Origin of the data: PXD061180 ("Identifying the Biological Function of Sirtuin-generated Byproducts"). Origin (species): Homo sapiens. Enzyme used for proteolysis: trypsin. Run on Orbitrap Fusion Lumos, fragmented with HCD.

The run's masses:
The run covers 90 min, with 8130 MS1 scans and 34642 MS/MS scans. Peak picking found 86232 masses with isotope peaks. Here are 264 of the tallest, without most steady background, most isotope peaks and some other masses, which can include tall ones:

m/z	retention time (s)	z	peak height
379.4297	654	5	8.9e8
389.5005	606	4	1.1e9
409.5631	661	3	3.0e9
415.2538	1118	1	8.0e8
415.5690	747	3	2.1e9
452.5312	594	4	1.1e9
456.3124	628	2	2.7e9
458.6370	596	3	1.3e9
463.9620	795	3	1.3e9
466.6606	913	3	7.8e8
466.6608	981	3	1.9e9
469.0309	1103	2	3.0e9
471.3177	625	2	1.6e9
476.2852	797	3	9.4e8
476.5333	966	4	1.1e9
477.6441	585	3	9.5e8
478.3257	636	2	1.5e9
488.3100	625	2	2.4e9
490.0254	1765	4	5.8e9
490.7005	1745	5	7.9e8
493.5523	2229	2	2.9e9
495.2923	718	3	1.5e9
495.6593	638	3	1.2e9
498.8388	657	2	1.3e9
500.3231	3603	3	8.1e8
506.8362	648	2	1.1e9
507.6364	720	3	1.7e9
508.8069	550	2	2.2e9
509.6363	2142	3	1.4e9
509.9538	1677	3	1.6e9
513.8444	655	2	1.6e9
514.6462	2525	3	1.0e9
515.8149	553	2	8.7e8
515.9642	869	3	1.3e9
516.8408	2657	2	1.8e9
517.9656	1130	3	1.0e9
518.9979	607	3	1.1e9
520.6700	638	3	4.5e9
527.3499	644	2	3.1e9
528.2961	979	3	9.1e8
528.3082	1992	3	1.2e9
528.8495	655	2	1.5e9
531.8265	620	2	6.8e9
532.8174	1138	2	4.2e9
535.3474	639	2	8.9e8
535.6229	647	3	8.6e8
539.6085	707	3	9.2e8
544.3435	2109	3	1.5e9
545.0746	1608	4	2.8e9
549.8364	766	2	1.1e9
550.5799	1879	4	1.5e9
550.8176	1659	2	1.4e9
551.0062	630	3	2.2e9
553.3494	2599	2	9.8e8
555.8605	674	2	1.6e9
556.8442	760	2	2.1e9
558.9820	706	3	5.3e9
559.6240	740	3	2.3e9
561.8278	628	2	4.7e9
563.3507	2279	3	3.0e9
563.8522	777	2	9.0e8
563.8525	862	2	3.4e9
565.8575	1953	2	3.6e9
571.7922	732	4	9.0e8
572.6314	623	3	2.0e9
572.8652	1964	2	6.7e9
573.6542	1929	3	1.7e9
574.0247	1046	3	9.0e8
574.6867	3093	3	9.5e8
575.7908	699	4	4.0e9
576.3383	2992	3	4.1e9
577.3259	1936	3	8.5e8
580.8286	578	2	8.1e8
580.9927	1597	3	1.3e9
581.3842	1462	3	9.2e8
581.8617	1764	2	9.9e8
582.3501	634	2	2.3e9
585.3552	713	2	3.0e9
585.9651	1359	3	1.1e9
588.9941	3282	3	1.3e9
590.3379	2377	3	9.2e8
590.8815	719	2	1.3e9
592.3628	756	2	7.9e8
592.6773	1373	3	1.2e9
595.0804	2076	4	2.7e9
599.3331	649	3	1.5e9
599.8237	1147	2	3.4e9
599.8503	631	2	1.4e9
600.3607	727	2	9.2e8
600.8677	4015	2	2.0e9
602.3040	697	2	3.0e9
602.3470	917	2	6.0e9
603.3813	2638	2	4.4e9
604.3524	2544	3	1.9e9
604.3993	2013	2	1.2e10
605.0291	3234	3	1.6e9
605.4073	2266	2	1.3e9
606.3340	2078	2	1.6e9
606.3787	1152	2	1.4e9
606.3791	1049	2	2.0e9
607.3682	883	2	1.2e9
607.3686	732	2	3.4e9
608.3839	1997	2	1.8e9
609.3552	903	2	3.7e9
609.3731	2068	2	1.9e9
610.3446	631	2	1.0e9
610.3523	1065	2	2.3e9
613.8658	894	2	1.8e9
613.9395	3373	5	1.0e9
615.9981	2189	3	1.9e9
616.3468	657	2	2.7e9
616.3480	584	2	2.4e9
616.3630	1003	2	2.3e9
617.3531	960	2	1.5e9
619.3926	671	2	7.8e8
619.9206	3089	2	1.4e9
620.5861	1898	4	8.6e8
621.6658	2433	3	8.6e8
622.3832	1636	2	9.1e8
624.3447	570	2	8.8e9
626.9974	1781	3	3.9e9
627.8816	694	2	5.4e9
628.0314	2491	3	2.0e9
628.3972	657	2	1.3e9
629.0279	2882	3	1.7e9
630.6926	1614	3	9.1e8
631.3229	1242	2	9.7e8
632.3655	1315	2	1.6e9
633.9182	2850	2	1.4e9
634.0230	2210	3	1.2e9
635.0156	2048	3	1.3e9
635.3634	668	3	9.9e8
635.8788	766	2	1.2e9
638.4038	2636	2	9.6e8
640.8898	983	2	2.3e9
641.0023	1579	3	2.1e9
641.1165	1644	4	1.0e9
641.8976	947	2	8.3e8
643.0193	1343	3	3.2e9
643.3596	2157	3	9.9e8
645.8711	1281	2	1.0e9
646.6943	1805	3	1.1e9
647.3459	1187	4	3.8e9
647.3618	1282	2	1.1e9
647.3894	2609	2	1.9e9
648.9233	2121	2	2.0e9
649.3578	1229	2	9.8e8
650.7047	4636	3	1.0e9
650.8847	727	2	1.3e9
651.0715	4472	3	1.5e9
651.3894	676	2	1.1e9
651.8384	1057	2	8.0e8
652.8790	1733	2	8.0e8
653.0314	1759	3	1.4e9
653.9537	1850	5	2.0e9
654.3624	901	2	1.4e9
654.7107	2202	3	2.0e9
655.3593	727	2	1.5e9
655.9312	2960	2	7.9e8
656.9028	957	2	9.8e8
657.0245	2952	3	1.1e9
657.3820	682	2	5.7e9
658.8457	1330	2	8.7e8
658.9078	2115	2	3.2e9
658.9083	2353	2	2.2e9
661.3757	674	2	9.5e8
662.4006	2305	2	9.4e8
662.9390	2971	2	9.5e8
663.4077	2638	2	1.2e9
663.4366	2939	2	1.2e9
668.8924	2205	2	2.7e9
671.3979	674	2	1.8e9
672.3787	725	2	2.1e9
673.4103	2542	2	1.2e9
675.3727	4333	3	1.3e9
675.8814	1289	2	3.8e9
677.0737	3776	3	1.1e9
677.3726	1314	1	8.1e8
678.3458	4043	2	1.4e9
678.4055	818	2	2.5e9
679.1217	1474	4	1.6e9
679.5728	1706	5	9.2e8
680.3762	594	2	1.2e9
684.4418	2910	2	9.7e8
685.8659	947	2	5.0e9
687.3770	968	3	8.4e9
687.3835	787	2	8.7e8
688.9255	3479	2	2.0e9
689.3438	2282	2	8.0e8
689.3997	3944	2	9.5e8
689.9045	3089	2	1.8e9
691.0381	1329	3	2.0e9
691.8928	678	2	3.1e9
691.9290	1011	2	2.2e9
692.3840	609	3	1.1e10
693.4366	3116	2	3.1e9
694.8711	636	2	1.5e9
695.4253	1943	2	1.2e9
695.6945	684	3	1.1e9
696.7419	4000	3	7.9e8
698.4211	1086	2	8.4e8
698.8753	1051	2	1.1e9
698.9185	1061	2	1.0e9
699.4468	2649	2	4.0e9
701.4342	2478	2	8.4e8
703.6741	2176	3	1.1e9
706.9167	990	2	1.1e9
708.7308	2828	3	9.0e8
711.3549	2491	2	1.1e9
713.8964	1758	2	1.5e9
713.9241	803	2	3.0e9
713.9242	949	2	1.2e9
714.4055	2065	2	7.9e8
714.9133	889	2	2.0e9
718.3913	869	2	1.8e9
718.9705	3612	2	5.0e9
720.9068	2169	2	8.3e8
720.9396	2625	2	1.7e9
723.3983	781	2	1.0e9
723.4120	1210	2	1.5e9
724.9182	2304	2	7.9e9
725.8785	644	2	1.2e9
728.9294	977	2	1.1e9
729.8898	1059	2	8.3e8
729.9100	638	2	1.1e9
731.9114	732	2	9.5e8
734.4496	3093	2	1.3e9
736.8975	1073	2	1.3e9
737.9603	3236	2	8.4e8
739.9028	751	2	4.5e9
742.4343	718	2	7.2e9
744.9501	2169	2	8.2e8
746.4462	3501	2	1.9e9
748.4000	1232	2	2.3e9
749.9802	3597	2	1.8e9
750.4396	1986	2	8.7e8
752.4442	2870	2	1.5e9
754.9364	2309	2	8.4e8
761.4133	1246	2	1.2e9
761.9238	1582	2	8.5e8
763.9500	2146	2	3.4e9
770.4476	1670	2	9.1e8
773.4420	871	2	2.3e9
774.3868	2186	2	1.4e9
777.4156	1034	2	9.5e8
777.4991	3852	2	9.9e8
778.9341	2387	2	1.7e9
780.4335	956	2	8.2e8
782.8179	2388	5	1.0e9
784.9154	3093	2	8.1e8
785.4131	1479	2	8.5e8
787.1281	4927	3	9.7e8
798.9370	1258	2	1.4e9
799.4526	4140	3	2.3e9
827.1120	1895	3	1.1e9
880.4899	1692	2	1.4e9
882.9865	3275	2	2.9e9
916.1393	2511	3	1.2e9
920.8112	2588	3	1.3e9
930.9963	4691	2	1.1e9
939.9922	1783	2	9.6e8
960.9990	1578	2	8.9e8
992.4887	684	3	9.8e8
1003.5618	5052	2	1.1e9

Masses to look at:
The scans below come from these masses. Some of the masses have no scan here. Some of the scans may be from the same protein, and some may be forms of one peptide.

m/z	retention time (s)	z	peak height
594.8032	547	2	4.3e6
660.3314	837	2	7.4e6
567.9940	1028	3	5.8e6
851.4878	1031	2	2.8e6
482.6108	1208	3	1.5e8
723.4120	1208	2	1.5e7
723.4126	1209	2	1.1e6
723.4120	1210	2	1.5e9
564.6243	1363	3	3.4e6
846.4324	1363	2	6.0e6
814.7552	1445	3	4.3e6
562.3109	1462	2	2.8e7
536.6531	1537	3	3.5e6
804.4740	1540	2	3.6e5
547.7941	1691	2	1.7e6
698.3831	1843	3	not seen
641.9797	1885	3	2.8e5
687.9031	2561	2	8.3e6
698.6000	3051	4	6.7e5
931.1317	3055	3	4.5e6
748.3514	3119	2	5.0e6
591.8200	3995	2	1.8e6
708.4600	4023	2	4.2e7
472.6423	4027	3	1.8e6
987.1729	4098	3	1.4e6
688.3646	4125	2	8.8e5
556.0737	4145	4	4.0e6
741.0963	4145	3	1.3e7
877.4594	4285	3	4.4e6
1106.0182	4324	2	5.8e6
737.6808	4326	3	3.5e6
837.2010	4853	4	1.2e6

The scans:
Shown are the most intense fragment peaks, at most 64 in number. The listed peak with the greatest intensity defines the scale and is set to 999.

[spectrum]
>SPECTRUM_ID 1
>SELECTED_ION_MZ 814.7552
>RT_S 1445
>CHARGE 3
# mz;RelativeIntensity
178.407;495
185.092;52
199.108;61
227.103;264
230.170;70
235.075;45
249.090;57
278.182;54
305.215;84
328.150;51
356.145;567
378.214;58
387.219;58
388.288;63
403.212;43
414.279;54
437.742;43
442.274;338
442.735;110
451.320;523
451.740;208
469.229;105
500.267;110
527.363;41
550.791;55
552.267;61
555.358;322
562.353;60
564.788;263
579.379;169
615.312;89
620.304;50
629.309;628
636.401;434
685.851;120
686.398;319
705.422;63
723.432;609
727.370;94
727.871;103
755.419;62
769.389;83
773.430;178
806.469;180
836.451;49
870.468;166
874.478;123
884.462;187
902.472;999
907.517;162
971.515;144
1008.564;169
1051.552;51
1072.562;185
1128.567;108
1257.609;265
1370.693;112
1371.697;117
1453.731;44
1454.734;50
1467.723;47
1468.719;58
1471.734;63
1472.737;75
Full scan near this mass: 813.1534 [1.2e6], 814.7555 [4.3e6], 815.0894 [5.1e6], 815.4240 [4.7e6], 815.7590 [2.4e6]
Labelled peaks:
y1: 451.320
y2: 579.379
y3: 636.401
y4: 723.432
y5: 870.468
y6: 971.515
y7: 1072.562
b1: 442.274
b2: 555.358
b2++: 278.182
b3: 686.398
b4: 773.430
b4++: 387.219
b5: 902.472
b5++: 451.740
b6++: 500.267
b7: 1128.567
b7++: 564.788
b8: 1257.609
b8++: 629.309
b9: 1370.693
b9++: 685.851
b10: 1471.734
y2-NH3: 562.353
y4-H2O: 705.422
y5-CH4SO: 806.469
y6-CH4SO: 907.517
y7-CH4SO: 1008.564
b4-H2O: 755.419
b4-H2O++: 378.214
b5-H2O: 884.462
b5-H2O++: 442.735
b8-H2O++: 620.304
b10-H2O: 1453.731
b10-H2O++: 727.370
a1: 414.279
a2: 527.363
a5: 874.478
internal EP-CO: 199.108
internal EP: 227.103
internal M[Oxidation]S: 235.075
internal TM[Oxidation]: 249.090
internal EPE: 356.145
internal PEEI: 469.229
whole tag: 305.215
b10-H2O++ iso1: 727.871
b9 iso1: 1371.697
b10-H2O iso1: 1454.734
b10 iso1: 1472.737
Hits: {"[TMTpro]-HIMSEPEEITTM[Oxidation]SGQK[TMTpro]": "high, 99%"}

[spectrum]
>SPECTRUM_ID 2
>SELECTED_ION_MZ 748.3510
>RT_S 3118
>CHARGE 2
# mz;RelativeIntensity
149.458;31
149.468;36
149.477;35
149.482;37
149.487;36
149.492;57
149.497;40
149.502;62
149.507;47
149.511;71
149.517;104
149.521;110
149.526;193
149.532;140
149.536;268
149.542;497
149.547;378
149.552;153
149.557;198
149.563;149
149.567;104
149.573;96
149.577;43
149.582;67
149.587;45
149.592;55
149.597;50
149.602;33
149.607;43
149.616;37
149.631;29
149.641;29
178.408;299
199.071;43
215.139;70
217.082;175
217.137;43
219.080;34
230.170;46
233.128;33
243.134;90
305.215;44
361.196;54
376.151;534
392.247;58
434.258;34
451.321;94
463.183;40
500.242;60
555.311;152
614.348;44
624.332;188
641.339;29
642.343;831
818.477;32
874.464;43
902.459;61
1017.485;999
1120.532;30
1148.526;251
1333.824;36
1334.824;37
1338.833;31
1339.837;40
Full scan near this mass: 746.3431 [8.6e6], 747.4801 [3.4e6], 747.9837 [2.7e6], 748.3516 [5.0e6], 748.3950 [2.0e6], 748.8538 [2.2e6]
Labelled peaks:
b1: 392.247
b2: 555.311
b3: 642.343
b5: 902.459
b6: 1017.485
b7: 1148.526
y2-H2O: 217.082
b3-H2O: 624.332
a3: 614.348
a5: 874.464
a7: 1120.532
internal PYD: 376.151
internal SPYD: 463.183
whole tag: 305.215
Hits: {"[TMTpro]-SYSPYDMLES": "high, 98%"}

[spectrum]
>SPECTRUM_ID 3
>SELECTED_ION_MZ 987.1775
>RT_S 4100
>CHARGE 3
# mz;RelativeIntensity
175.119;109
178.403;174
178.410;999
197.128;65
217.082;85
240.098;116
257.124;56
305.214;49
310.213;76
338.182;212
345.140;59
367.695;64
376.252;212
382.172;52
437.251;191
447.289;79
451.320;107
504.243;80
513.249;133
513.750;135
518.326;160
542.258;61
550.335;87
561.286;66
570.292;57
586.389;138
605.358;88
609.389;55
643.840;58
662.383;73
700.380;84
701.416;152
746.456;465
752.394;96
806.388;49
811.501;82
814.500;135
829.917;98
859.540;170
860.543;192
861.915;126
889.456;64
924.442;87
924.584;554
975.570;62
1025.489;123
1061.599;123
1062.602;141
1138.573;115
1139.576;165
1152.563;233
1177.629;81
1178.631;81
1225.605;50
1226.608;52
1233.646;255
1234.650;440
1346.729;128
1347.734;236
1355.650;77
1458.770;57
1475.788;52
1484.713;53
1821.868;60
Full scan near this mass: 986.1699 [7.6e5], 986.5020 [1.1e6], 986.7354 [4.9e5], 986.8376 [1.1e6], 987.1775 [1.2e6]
Labelled peaks:
y1: 175.119
y2: 338.182
y3: 437.251
y4: 550.335
y6: 746.456
y7: 859.540
y9: 1061.599
y11: 1233.646
y12: 1346.729
b1: 376.252
b2: 447.289
b3: 518.326
b4: 605.358
b5: 752.394
b7: 924.442
b8: 1025.489
b9: 1138.573
b10: 1225.605
internal IPV: 310.213
internal SEQ: 345.140
whole tag: 305.214
y7 iso1: 860.543
y9 iso1: 1062.602
b9 iso1: 1139.576
b10 iso1: 1226.608
y11 iso1: 1234.650
y12 iso1: 1347.734
Hits: {"[TMTpro]-AAASM[Oxidation]GDTLSEQQLGDSDIPVIVYR via the M+3 peak": "fairly high, 85%", "[TMTpro]-AAASM[Oxidation]GDTLSEQQ[Deamidated]LGDSDIPVIVYR via the M+2 peak": "very low, 5%"}
The extra dalton could be deamidation or an isotope peak.

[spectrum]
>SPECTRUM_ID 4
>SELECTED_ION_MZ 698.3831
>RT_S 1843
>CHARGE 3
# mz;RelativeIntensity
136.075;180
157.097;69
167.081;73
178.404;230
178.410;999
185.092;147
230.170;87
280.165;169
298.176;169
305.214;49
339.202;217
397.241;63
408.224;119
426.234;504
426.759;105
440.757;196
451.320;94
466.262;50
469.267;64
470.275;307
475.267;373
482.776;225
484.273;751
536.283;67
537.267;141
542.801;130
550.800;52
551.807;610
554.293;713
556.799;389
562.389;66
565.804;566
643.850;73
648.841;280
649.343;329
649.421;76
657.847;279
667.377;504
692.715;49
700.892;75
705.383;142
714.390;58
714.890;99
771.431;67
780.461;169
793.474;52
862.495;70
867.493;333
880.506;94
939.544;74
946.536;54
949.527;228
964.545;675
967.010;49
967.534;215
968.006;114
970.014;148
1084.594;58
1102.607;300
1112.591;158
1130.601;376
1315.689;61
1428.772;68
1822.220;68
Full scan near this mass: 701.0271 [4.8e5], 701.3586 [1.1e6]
Labelled peaks: no ion series assigned
Hits: none found

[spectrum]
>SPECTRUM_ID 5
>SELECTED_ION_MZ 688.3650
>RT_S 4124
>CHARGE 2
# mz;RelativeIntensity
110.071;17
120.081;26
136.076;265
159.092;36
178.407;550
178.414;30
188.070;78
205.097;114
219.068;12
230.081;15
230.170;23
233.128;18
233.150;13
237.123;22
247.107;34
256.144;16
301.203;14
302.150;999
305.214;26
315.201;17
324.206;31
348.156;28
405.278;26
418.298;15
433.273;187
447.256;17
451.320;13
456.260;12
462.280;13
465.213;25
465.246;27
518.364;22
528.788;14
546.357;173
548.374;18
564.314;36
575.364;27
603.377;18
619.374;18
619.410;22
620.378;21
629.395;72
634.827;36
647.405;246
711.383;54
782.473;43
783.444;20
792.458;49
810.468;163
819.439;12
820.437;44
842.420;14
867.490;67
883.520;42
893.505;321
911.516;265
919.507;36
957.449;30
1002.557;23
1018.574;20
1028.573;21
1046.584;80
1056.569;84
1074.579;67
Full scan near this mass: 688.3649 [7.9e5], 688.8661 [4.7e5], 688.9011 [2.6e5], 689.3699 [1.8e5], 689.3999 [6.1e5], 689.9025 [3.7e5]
Labelled peaks:
y1: 205.097
y2: 302.150
y3: 465.213
b1: 433.273
b2: 546.357
b3: 647.405
b4: 810.468
b5: 911.516
b6: 1074.579
b3-H2O: 629.395
b4-H2O: 792.458
b5-H2O: 893.505
b6-H2O: 1056.569
a1: 405.278
a2: 518.364
a3: 619.410
a4: 782.473
a5: 883.520
a6: 1046.584
imm(Y): 136.076
imm(W): 159.092
whole tag: 305.214
Hits: {"[TMTpro]-QLTYTYPW": "high, 99%"}

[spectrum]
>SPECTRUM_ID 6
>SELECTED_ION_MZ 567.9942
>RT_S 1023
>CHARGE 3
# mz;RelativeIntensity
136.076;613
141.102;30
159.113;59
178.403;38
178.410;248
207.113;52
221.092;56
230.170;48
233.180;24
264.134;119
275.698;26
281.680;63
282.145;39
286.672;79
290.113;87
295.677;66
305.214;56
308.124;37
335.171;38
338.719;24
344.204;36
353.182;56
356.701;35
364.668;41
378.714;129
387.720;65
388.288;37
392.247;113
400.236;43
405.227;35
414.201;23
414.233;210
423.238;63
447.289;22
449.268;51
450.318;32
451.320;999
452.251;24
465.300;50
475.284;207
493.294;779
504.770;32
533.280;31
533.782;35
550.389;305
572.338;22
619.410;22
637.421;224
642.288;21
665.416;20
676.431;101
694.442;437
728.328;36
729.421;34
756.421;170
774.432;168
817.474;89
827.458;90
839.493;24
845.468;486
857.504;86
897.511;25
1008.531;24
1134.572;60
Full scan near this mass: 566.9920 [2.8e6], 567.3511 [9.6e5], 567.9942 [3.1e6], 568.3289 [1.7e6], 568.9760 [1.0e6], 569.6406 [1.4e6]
Labelled peaks:
y1: 451.320
y2: 550.389
y2++: 275.698
y3: 637.421
y4: 694.442
y5: 857.504
b1: 392.247
b2: 493.294
b5: 774.432
b6: 845.468
b7: 1008.531
y3-H2O: 619.410
y4-H2O: 676.431
y4-H2O++: 338.719
y5-H2O: 839.493
b2-H2O: 475.284
b3-H2O: 572.338
b5-H2O: 756.421
b6-H2O: 827.458
b9-H2O: 1134.572
a2: 465.300
a6: 817.474
internal YG: 221.092
internal PPS-H2O: 264.134
internal PPS: 282.145
internal YGS-H2O: 290.113
internal YGS: 308.124
internal PPSA: 353.182
imm(Y): 136.076
whole tag: 305.214
Hits: {"[TMTpro]-STPPSAYGSVK[TMTpro]": "high, 99%"}

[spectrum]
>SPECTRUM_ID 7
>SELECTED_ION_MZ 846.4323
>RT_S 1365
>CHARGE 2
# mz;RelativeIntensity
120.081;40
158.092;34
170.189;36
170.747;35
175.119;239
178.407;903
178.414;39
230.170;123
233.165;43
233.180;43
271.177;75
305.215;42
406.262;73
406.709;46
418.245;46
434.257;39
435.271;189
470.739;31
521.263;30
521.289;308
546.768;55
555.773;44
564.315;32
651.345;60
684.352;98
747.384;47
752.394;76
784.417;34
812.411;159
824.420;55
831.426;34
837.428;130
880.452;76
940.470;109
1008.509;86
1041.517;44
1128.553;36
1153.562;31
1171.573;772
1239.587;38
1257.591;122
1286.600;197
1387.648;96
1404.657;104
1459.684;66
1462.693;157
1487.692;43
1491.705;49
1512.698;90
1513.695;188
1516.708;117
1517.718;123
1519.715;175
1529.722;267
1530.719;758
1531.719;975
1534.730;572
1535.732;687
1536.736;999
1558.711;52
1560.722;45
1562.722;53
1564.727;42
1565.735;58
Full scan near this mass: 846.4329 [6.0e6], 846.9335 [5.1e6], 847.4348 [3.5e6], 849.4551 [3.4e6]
Labelled peaks:
y1: 175.119
y3: 435.271
y4: 564.315
y5: 651.345
y6: 752.394
y7: 880.452
y8: 1008.509
y9: 1171.573
y10: 1286.600
b1: 406.262
b2: 521.289
b3: 684.352
b4: 812.411
b5: 940.470
b6: 1041.517
b7: 1128.553
b8: 1257.591
b9: 1404.657
y1-NH3: 158.092
y2-NH3: 271.177
y3-NH3: 418.245
y9-H2O: 1153.562
b8-H2O: 1239.587
a4: 784.417
p-H2O++: 837.428
imm(F): 120.081
whole tag: 305.215
Hits: {"[TMTpro]-TDYQQTSEFIR": "high, 99%"}

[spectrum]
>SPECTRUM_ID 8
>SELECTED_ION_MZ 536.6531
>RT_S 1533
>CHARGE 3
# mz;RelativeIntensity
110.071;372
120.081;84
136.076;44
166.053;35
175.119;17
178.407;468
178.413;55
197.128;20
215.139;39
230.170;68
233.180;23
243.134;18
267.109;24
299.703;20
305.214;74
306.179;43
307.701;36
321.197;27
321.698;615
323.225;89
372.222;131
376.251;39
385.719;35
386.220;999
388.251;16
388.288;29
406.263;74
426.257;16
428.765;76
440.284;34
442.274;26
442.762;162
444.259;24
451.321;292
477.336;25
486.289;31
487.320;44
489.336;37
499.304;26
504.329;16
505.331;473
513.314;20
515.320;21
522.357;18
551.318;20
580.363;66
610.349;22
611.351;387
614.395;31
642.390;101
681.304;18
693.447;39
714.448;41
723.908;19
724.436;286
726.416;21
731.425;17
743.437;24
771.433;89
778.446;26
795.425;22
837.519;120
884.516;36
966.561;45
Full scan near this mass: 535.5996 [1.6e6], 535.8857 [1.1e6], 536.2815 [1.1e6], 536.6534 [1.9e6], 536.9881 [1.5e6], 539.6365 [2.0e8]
Labelled peaks:
y1: 451.321
y2: 611.351
y2++: 306.179
y3: 724.436
y4: 837.519
y5: 966.561
b1: 406.263
b2: 505.331
b3: 642.390
b3++: 321.698
b4: 771.433
b4++: 386.220
b5: 884.516
b5++: 442.762
b6++: 499.304
b2-H2O: 487.320
a2: 477.336
a3: 614.395
a4: 743.437
internal EI-CO: 215.139
internal EI: 243.134
internal HE: 267.109
imm(H): 110.071
whole tag: 305.214
Hits: {"[TMTpro]-TVHEILC[Carbamidomethyl]K[TMTpro]": "high, 99%"}

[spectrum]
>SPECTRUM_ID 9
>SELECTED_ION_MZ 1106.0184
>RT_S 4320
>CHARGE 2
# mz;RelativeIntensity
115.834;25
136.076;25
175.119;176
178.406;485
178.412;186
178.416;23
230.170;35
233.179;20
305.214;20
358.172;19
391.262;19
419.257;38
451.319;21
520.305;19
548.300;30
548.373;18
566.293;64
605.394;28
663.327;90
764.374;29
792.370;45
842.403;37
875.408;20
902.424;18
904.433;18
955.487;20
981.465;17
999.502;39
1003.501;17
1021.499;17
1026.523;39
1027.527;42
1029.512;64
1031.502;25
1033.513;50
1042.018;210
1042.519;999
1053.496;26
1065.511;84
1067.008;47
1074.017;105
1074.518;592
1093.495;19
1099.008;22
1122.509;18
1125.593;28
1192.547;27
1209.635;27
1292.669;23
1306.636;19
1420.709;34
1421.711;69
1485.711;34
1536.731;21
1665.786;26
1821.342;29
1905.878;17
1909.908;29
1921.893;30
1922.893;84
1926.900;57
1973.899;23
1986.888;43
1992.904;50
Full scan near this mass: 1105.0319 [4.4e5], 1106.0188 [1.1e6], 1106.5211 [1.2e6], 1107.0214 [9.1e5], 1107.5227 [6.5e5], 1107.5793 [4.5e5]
Labelled peaks:
y1: 175.119
y4: 566.293
y6: 842.403
y7: 955.487
y8: 1026.523
y9: 1125.593
b1: 419.257
b2: 548.300
b3: 663.327
b4: 792.370
b13: 1921.893
b5-CH4SO: 875.408
b8-CH4SO: 1192.547
a1: 391.262
a2: 520.305
a4: 764.374
p-CH4SO++: 1074.017
imm(Y): 136.076
whole tag: 305.214
y8 iso1: 1027.527
Hits: {"[TMTpro]-NEDEM[Oxidation]M[Oxidation]VAIFEYIDR": "fairly high, 90%"}

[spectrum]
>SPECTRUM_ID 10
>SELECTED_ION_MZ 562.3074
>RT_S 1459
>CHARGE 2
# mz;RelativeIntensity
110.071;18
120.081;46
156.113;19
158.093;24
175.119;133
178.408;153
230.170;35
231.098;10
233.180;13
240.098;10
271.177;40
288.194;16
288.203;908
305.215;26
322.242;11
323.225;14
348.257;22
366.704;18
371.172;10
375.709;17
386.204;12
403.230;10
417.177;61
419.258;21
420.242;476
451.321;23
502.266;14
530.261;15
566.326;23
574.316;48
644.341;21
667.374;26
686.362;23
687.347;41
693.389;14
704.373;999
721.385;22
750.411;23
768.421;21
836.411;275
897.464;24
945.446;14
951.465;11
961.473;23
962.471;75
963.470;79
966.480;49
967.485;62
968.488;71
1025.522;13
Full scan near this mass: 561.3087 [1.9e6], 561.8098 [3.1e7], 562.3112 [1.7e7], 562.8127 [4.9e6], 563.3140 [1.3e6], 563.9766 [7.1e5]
Labelled peaks:
y1: 175.119
y2: 288.203
y3: 403.230
y6: 704.373
b1: 420.242
b3: 574.316
b4: 721.385
b5: 836.411
y1-NH3: 158.093
y2-NH3: 271.177
y3-NH3: 386.204
y6-H2O: 686.362
y6-NH3: 687.347
a4: 693.389
internal PGFD: 417.177
internal PGFDL: 530.261
imm(F): 120.081
whole tag: 305.215
Hits: {"[TMTpro]-DPGFDLR": "high, 98%"}

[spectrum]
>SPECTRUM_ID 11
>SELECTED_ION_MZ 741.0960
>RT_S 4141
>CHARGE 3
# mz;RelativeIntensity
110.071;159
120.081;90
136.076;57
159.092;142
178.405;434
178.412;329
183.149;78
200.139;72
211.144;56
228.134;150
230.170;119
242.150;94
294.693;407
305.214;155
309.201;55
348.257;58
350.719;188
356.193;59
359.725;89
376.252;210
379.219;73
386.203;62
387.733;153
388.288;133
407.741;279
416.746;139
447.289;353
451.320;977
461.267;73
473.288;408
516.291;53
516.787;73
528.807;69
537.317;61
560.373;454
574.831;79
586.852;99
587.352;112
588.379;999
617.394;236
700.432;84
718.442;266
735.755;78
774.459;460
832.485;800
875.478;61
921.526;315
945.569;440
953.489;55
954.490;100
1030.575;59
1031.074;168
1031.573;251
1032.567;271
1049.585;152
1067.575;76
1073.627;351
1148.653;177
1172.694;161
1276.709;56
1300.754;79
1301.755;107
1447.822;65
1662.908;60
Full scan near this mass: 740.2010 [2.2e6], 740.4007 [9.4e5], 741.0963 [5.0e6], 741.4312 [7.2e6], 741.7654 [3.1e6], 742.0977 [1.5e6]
Labelled peaks:
y1: 451.320
y2: 588.379
y2++: 294.693
y3: 774.459
y3++: 387.733
y4: 921.526
y4++: 461.267
y5: 1049.585
y6: 1148.653
y6++: 574.831
y7: 1276.709
b1: 376.252
b2: 447.289
b3: 560.373
b4: 617.394
b5: 718.442
b6: 832.485
b7: 945.569
b8: 1073.627
b9: 1172.694
b10: 1300.754
b11: 1447.822
y3-NH3++: 379.219
y5-NH3: 1032.567
y5-NH3++: 516.787
b5-H2O: 700.432
a1: 348.257
internal NL-CO: 200.139
internal NL: 228.134
internal LQ: 242.150
internal NLQ: 356.193
internal LGTN: 386.203
imm(H): 110.071
imm(F): 120.081
imm(W): 159.092
whole tag: 305.214
b10 iso1: 1301.755
Hits: {"[TMTpro]-AALGTNLQVQFWHK[TMTpro]": "high, 99%"}

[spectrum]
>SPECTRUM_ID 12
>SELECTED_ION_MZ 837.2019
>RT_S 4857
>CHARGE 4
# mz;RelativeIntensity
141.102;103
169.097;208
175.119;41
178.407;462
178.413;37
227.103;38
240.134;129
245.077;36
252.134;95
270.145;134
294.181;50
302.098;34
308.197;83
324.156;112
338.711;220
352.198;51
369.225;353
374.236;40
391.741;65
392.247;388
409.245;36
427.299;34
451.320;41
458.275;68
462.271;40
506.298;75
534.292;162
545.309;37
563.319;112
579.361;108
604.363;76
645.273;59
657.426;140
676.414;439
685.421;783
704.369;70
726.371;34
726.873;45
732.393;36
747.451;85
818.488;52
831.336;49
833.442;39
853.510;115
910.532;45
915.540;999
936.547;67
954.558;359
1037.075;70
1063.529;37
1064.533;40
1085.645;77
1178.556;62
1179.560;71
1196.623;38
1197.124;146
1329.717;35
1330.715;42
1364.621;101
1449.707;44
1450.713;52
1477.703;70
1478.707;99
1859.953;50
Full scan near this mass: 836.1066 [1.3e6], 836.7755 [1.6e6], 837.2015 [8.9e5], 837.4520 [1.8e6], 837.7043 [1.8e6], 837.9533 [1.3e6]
Labelled peaks:
y1: 175.119
y3: 369.225
y5: 579.361
y6: 676.414
y6++: 338.711
y7: 747.451
y8: 818.488
y9: 915.540
y9++: 458.275
y11: 1085.645
y13: 1329.717
y23++: 1196.623
b1: 392.247
b4: 685.421
b6: 853.510
b7: 954.558
y3-NH3: 352.198
y10-NH3++: 506.298
b7-H2O: 936.547
a4: 657.426
internal PA-CO: 141.102
internal PA: 169.097
internal PE: 227.103
internal PAA: 240.134
internal ED: 245.077
internal PAT-H2O: 252.134
internal PAT: 270.145
internal PPV: 294.181
internal DEG: 302.098
internal PLP: 308.197
internal PPE: 324.156
internal PLPT: 409.245
internal PPVPA: 462.271
internal PPEPL: 534.292
internal PPVPAT: 563.319
internal PTTTED: 645.273
y13 iso1: 1330.715
Hits: {"[TMTpro]-SPPVPATPPEPLPTTTEDEGLPAAPPIPPR": "fairly high, 90%"}

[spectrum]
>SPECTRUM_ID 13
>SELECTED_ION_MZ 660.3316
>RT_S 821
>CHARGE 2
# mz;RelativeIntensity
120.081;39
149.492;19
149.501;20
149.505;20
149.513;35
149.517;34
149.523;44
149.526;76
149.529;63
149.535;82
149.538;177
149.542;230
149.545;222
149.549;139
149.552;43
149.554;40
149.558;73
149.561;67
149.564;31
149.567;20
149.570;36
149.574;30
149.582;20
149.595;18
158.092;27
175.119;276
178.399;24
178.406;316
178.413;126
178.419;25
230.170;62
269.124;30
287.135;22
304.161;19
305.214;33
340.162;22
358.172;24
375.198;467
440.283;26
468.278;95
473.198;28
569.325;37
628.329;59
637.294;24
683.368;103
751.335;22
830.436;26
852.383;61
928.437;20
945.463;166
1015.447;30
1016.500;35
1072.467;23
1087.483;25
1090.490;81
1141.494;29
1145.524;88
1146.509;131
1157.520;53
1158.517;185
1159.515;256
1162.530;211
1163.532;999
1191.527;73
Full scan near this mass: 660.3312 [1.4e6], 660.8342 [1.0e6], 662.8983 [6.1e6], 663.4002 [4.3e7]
Labelled peaks:
y1: 175.119
y2: 304.161
y3: 375.198
y5: 637.294
y6: 751.335
y7: 852.383
b1: 468.278
b2: 569.325
b3: 683.368
b4: 830.436
b5: 945.463
b6: 1016.500
y1-NH3: 158.092
y2-NH3: 287.135
y3-NH3: 358.172
y4-NH3: 473.198
b5-NH3: 928.437
a1: 440.283
imm(F): 120.081
whole tag: 305.214
Hits: {"[TMTpro]-YTNFDAER": "high, 99%"}

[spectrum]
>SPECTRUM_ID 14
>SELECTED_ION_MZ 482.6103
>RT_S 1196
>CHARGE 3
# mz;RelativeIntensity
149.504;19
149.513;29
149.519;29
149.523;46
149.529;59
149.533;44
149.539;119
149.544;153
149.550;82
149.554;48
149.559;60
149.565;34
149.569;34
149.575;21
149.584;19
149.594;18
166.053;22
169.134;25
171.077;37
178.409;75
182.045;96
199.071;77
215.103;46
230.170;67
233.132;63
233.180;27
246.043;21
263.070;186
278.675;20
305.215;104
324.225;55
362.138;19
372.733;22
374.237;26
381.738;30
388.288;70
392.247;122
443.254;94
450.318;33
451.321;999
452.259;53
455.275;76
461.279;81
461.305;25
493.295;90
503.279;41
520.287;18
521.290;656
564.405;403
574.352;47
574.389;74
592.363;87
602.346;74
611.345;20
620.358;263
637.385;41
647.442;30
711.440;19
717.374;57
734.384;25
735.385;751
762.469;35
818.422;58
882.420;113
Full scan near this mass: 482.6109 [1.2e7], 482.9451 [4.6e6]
Labelled peaks:
y1: 451.321
y2: 564.405
y3: 711.440
b1: 392.247
b2: 521.290
b3: 620.358
b4: 735.385
b5: 882.420
y3-CH4SO: 647.442
y4-CH4SO: 762.469
b2-H2O: 503.279
b3-H2O: 602.346
b4-H2O: 717.374
b5-CH4SO: 818.422
a2: 493.295
a3: 592.363
p-CH4SO+++: 461.279
internal VD: 215.103
internal DM[Oxidation]: 263.070
internal VDM[Oxidation]: 362.138
whole tag: 305.215
Hits: {"[TMTpro]-SEVDM[Oxidation]LK[TMTpro]": "high, 99%"}

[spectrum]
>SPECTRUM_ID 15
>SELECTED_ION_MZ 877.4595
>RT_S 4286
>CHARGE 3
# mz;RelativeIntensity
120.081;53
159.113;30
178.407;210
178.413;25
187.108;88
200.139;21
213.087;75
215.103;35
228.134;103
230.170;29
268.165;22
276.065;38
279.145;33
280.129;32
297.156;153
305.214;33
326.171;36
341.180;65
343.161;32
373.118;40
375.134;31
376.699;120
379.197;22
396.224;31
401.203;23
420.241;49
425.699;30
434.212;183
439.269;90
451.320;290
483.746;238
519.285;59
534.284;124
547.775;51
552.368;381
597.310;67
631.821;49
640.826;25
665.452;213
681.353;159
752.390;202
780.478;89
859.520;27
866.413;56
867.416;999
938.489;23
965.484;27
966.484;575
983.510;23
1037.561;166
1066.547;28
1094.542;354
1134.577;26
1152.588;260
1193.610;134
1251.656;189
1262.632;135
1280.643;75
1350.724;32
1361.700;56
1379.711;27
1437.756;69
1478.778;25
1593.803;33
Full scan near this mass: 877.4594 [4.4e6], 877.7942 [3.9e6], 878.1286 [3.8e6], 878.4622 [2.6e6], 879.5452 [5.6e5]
Labelled peaks:
y1: 451.320
y2: 552.368
y3: 665.452
y4: 780.478
y5++: 439.269
y6: 1037.561
y6++: 519.285
y7: 1152.588
y8: 1251.656
y9: 1350.724
y10: 1437.756
b1: 420.241
b2: 534.284
b3: 681.353
b4: 752.390
b5: 867.416
b6: 966.484
b7: 1094.542
b8: 1193.610
b9: 1280.643
b10: 1379.711
b11: 1478.778
b12: 1593.803
y5-H2O: 859.520
y7-H2O: 1134.577
b9-H2O: 1262.632
b10-H2O: 1361.700
a6: 938.489
a7: 1066.547
internal VS-CO: 159.113
internal VS: 187.108
internal VQ-CO: 200.139
internal PD: 213.087
internal DV: 215.103
internal VQ: 228.134
internal DC[Carbamidomethyl]: 276.065
internal PDL: 326.171
internal DVQ: 343.161
internal DC[Carbamidomethyl]P: 373.118
internal VDC[Carbamidomethyl]: 375.134
internal SVVD: 401.203
imm(F): 120.081
whole tag: 305.214
Hits: {"[TMTpro]-DNFADVQVSVVDC[Carbamidomethyl]PDLTK[TMTpro]": "high, 99%"}

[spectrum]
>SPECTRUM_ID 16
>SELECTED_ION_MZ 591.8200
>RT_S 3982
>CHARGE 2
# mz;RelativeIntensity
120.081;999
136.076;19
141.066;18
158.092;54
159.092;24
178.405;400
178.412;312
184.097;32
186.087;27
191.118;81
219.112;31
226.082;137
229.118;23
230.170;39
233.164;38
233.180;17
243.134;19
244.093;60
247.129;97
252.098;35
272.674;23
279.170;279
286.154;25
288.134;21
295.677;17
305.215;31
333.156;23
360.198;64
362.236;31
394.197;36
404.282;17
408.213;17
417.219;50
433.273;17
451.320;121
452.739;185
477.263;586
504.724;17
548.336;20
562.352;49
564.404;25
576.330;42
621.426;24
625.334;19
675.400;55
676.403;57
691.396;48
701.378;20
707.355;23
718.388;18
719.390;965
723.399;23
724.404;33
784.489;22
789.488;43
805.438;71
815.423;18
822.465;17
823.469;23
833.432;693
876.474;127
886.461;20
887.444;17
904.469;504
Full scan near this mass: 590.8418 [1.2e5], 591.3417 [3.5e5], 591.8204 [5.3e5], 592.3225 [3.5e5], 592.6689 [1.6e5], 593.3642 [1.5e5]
Labelled peaks:
y2: 279.170
b1: 362.236
b2: 477.263
b4: 719.390
b5: 833.432
b6: 904.469
b4-H2O: 701.378
b5-H2O: 815.423
b6-H2O: 886.461
b6-NH3: 887.444
a3: 562.352
a4: 691.396
a5: 805.438
a6: 876.474
internal NA-CO: 158.092
internal NA: 186.087
internal AF-CO: 191.118
internal AF: 219.112
internal EN-H2O: 226.082
internal DL: 229.118
internal LE: 243.134
internal EN: 244.093
internal NAF: 333.156
imm(F): 120.081
whole tag: 305.215
Hits: {"[TMTpro]-GDLENAFL": "high, 98%"}

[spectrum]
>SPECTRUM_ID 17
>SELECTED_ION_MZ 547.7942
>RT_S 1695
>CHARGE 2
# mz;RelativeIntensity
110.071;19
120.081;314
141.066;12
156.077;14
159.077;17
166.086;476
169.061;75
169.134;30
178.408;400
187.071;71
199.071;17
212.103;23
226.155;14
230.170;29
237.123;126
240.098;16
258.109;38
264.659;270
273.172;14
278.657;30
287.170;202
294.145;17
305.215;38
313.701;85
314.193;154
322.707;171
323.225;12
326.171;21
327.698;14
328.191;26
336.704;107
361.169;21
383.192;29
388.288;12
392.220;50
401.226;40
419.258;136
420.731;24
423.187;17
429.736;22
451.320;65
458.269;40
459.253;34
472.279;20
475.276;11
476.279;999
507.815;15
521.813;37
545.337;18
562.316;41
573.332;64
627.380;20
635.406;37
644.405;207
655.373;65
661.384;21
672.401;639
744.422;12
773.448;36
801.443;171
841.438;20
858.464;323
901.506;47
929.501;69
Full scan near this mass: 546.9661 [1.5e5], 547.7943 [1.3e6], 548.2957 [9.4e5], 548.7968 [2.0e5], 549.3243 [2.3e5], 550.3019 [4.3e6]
Labelled peaks:
y1: 166.086
y2: 237.123
y3: 294.145
y4: 423.187
b1: 419.258
b2: 476.279
b3: 573.332
b4: 672.401
b5: 801.443
b6: 858.464
b7: 929.501
b2-H2O: 458.269
b2-NH3: 459.253
b4-NH3: 655.373
b6-NH3: 841.438
a3: 545.337
a4: 644.405
a5: 773.448
a7: 901.506
internal EG-CO: 159.077
internal EG-H2O: 169.061
internal EG: 187.071
internal EGA-H2O: 240.098
internal EGA: 258.109
internal PVE: 326.171
internal GPVE: 383.192
imm(F): 120.081
whole tag: 305.215
Hits: {"[TMTpro]-NGPVEGAF": "high, 99%"}

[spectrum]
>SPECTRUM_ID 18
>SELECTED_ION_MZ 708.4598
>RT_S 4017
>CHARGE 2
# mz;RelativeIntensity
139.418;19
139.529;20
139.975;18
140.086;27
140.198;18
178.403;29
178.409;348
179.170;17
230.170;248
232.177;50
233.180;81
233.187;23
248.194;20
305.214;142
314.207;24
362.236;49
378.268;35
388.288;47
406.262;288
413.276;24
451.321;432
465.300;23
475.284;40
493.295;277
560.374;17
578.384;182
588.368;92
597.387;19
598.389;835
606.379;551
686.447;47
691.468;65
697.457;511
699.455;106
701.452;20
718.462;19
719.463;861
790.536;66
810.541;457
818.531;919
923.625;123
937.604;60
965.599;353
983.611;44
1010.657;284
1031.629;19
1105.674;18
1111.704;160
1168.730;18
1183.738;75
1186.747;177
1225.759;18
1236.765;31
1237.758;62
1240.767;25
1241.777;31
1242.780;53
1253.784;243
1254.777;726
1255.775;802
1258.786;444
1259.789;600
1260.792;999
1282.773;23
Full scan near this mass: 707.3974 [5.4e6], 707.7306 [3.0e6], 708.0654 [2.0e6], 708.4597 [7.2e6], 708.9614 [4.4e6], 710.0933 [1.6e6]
Labelled peaks:
y1: 451.321
y2: 598.389
y3: 697.457
y4: 810.541
y5: 923.625
y6: 1010.657
b1: 406.262
b2: 493.295
b3: 606.379
b4: 719.463
b5: 818.531
b6: 965.599
b2-H2O: 475.284
b3-H2O: 588.368
b4-H2O: 701.452
a1: 378.268
a2: 465.300
a3: 578.384
a4: 691.468
a5: 790.536
a6: 937.604
p-H2O++: 699.455
internal SIL: 314.207
internal SILV: 413.276
whole tag: 305.214
Hits: {"[TMTpro]-TSILVFK[TMTpro]": "high, 99%"}

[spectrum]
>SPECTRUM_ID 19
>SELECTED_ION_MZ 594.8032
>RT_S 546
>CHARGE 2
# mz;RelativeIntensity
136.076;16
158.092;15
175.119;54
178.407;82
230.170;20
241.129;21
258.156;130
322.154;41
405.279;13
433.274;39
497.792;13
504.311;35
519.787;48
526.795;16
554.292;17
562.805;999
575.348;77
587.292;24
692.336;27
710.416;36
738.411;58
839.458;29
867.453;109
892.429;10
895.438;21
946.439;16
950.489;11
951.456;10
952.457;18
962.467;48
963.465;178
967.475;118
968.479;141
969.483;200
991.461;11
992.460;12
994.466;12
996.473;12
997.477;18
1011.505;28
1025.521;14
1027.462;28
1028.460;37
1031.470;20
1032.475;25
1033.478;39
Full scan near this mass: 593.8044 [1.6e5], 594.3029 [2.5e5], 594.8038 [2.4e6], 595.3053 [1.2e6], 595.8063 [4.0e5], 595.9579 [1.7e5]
Labelled peaks:
y1: 175.119
y2: 322.154
b1: 433.274
b2: 504.311
b3: 575.348
b4: 738.411
b5: 867.453
y1-NH3: 158.092
y2-CH4SO: 258.156
y6-CH4SO: 692.336
b6-CH4SO: 950.489
b6-H2O: 996.473
a1: 405.279
a4: 710.416
a5: 839.458
p-CH4SO++: 562.805
imm(Y): 136.076
Hits: {"[TMTpro]-QAAYEM[Oxidation]R": "high, 99%"}

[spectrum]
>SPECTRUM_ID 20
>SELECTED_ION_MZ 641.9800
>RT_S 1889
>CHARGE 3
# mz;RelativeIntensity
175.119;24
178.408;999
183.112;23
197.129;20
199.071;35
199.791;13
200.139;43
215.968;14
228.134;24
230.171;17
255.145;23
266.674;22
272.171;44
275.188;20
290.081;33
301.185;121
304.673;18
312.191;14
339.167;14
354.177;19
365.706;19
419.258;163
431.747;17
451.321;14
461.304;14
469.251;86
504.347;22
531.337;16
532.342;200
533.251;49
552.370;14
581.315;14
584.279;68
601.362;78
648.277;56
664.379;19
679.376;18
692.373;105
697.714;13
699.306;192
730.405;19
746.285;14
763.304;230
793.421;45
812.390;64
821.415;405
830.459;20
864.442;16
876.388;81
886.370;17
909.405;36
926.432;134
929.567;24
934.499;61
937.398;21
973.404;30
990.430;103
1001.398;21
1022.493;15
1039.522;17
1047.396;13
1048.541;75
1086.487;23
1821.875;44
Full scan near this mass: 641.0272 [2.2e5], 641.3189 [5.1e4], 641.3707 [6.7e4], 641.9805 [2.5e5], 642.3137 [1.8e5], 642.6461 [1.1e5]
Labelled peaks:
y1: 175.119
y2: 272.171
y4: 533.251
y5: 648.277
y6: 763.304
y7: 876.388
y8: 990.430
b1: 419.258
b2: 532.342
b3: 692.373
b4: 821.415
b5: 934.499
b6: 1048.541
y2-NH3: 255.145
y4-CH4SO: 469.251
y5-CH4SO: 584.279
y6-CH4SO: 699.306
y6-NH3: 746.285
y7-CH4SO: 812.390
y8-CH4SO: 926.432
y8-NH3: 973.404
y9-CH4SO: 1039.522
y9-NH3: 1086.487
a2: 504.347
a3: 664.379
a4: 793.421
internal IN-CO: 200.139
internal IN: 228.134
internal C[Carbamidomethyl]E: 290.081
Hits: {"[TMTpro]-NLC[Carbamidomethyl]EININ[Deamidated]DNM[Oxidation]PR": "high, 99%"}

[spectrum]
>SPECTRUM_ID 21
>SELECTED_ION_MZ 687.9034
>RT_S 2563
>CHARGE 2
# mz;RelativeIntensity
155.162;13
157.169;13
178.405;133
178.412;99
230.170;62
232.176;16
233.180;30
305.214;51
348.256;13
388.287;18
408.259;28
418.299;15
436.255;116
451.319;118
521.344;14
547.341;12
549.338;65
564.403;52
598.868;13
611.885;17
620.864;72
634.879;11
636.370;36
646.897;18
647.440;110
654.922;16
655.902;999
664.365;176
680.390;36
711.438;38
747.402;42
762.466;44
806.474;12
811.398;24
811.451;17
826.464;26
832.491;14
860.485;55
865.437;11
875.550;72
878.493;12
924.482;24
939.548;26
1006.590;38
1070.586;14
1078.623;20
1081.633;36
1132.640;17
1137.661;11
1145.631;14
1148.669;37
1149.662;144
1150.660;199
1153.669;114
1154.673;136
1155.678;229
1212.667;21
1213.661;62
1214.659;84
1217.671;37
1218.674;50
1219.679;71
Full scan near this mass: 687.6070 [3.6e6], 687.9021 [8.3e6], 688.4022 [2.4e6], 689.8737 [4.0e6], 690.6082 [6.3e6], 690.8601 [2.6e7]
Labelled peaks: no ion series assigned
Hits: no reliable match

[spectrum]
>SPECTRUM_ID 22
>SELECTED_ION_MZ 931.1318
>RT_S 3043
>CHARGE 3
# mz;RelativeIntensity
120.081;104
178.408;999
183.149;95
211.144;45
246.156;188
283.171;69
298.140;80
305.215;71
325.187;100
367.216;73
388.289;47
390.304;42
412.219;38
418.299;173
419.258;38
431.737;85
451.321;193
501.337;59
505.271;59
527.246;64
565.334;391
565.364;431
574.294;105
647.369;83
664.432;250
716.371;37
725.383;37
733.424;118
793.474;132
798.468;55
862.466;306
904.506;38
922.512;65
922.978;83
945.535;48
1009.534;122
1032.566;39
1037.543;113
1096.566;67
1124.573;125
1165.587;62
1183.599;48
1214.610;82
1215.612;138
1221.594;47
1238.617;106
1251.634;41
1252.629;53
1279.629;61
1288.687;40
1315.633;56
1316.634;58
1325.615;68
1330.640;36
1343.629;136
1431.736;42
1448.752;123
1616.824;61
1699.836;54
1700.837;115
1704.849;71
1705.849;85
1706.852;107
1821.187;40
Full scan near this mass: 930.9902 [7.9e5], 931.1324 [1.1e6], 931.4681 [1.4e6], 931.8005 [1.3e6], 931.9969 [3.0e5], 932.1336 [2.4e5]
Labelled peaks:
y1: 451.321
y2: 565.364
y3: 664.432
y4: 793.474
y5: 922.512
y6: 1037.543
y7: 1124.573
y8: 1238.617
y10: 1448.752
b1: 418.299
b2: 565.334
b4: 733.424
b5: 862.466
b6: 1009.534
b7: 1096.566
b8: 1183.599
b9: 1343.629
y5-H2O: 904.506
y8-NH3: 1221.594
y10-NH3: 1431.736
y10-NH3++: 716.371
b2-CH4SO: 501.337
b5-CH4SO: 798.468
b6-CH4SO: 945.535
b7-CH4SO: 1032.566
b8-H2O: 1165.587
b9-CH4SO: 1279.629
b9-H2O: 1325.615
a1: 390.304
a9: 1315.633
internal PL-CO: 183.149
internal PL: 211.144
internal PAE: 298.140
internal PLN: 325.187
internal PLNS: 412.219
internal PLNSD: 527.246
imm(F): 120.081
whole tag: 305.215
a9 iso1: 1316.634
Hits: {"[TMTpro]-IM[Oxidation]PAEFSSC[Carbamidomethyl]PLNSDEEVNK[TMTpro]": "high, 99%"}

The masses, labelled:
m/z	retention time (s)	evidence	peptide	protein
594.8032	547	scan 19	[TMTpro]-QAAYEM[Oxidation]R	XRN2
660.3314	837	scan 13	[TMTpro]-YTNFDAER	ANXA2 (or a close relative)
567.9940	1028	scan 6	[TMTpro]-STPPSAYGSVK[TMTpro]	ANXA2 (or a close relative)
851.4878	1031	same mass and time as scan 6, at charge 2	[TMTpro]-STPPSAYGSVK[TMTpro]	ANXA2 (or a close relative)
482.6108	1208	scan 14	[TMTpro]-SEVDM[Oxidation]LK[TMTpro]	ANXA2 (or a close relative)
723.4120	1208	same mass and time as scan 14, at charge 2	[TMTpro]-SEVDM[Oxidation]LK[TMTpro]	ANXA2 (or a close relative)
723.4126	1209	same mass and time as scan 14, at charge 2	[TMTpro]-SEVDM[Oxidation]LK[TMTpro]	ANXA2 (or a close relative)
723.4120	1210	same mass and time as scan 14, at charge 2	[TMTpro]-SEVDM[Oxidation]LK[TMTpro]	ANXA2 (or a close relative)
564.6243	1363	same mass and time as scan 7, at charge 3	[TMTpro]-TDYQQTSEFIR	CPSF3
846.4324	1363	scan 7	[TMTpro]-TDYQQTSEFIR	CPSF3
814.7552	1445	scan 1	[TMTpro]-HIMSEPEEITTM[Oxidation]SGQK[TMTpro]	CPSF3
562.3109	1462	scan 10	[TMTpro]-DPGFDLR	C11orf54
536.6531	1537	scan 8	[TMTpro]-TVHEILC[Carbamidomethyl]K[TMTpro]	ANXA2 (or a close relative)
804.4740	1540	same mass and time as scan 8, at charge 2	[TMTpro]-TVHEILC[Carbamidomethyl]K[TMTpro]	ANXA2 (or a close relative)
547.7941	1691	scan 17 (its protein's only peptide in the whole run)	[TMTpro]-NGPVEGAF	CTSB (rests on one peptide)
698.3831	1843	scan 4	unknown	-
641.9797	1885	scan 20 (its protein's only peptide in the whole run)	[TMTpro]-NLC[Carbamidomethyl]EININ[Deamidated]DNM[Oxidation]PR	WDR91 (rests on one peptide)
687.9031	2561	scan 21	unknown	-
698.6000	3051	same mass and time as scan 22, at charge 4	[TMTpro]-IM[Oxidation]PAEFSSC[Carbamidomethyl]PLNSDEEVNK[TMTpro]	C11orf54
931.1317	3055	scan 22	[TMTpro]-IM[Oxidation]PAEFSSC[Carbamidomethyl]PLNSDEEVNK[TMTpro]	C11orf54
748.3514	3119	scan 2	[TMTpro]-SYSPYDMLES	ANXA2 (or a close relative)
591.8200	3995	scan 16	[TMTpro]-GDLENAFL	ANXA2 (or a close relative)
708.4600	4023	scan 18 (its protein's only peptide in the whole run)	[TMTpro]-TSILVFK[TMTpro]	RIOK1 (rests on one peptide)
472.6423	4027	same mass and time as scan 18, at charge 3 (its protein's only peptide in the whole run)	[TMTpro]-TSILVFK[TMTpro]	RIOK1 (rests on one peptide)
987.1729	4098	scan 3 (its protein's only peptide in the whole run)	[TMTpro]-AAASM[Oxidation]GDTLSEQQLGDSDIPVIVYR via the M+3 peak	ARAP1 (rests on one peptide)
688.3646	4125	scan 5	[TMTpro]-QLTYTYPW	DNASE2
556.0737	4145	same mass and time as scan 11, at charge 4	[TMTpro]-AALGTNLQVQFWHK[TMTpro]	DNASE2
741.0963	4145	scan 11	[TMTpro]-AALGTNLQVQFWHK[TMTpro]	DNASE2
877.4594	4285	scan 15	[TMTpro]-DNFADVQVSVVDC[Carbamidomethyl]PDLTK[TMTpro]	C11orf54
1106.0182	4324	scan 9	[TMTpro]-NEDEM[Oxidation]M[Oxidation]VAIFEYIDR	XRN2
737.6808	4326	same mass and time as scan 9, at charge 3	[TMTpro]-NEDEM[Oxidation]M[Oxidation]VAIFEYIDR	XRN2
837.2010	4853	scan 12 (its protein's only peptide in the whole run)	[TMTpro]-SPPVPATPPEPLPTTTEDEGLPAAPPIPPR	ARAP1 (rests on one peptide)

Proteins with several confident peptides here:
- Scans 1 and 7: 2 peptides of Cleavage and polyadenylation specificity factor subunit 3 (CPSF3, Q9UKF6). These scans cover residues 366-381 and 397-407 of its 684 residues.
- Scans 2, 6, 8, 13, 14 and 16: 6 peptides of Annexin A2 (ANXA2, P07355). These scans cover residues 3-10, 18-28, 30-37, 234-243, 250-257 and 296-302 of its 339 residues. Each could also come from a close relative.
- Scans 3 and 12: 2 peptides of Arf-GAP with Rho-GAP domain, ANK repeat and PH domain-containing protein 1 (ARAP1, Q96P48). These scans cover residues 91-120 and 952-976 of its 1450 residues.
- Scans 5 and 11: 2 peptides of Deoxyribonuclease-2-alpha (DNASE2, O00115). These scans cover residues 173-180 and 245-258 of its 360 residues.
- Scans 9 and 19: 2 peptides of 5'-3' exoribonuclease 2 (XRN2, Q9H0D6). These scans cover residues 73-87 and 459-465 of its 950 residues.
- Scans 10, 15 and 22: 3 peptides of Ester hydrolase C11orf54 (C11orf54, Q9H0W9). These scans cover residues 26-43, 218-236 and 257-263 of its 315 residues.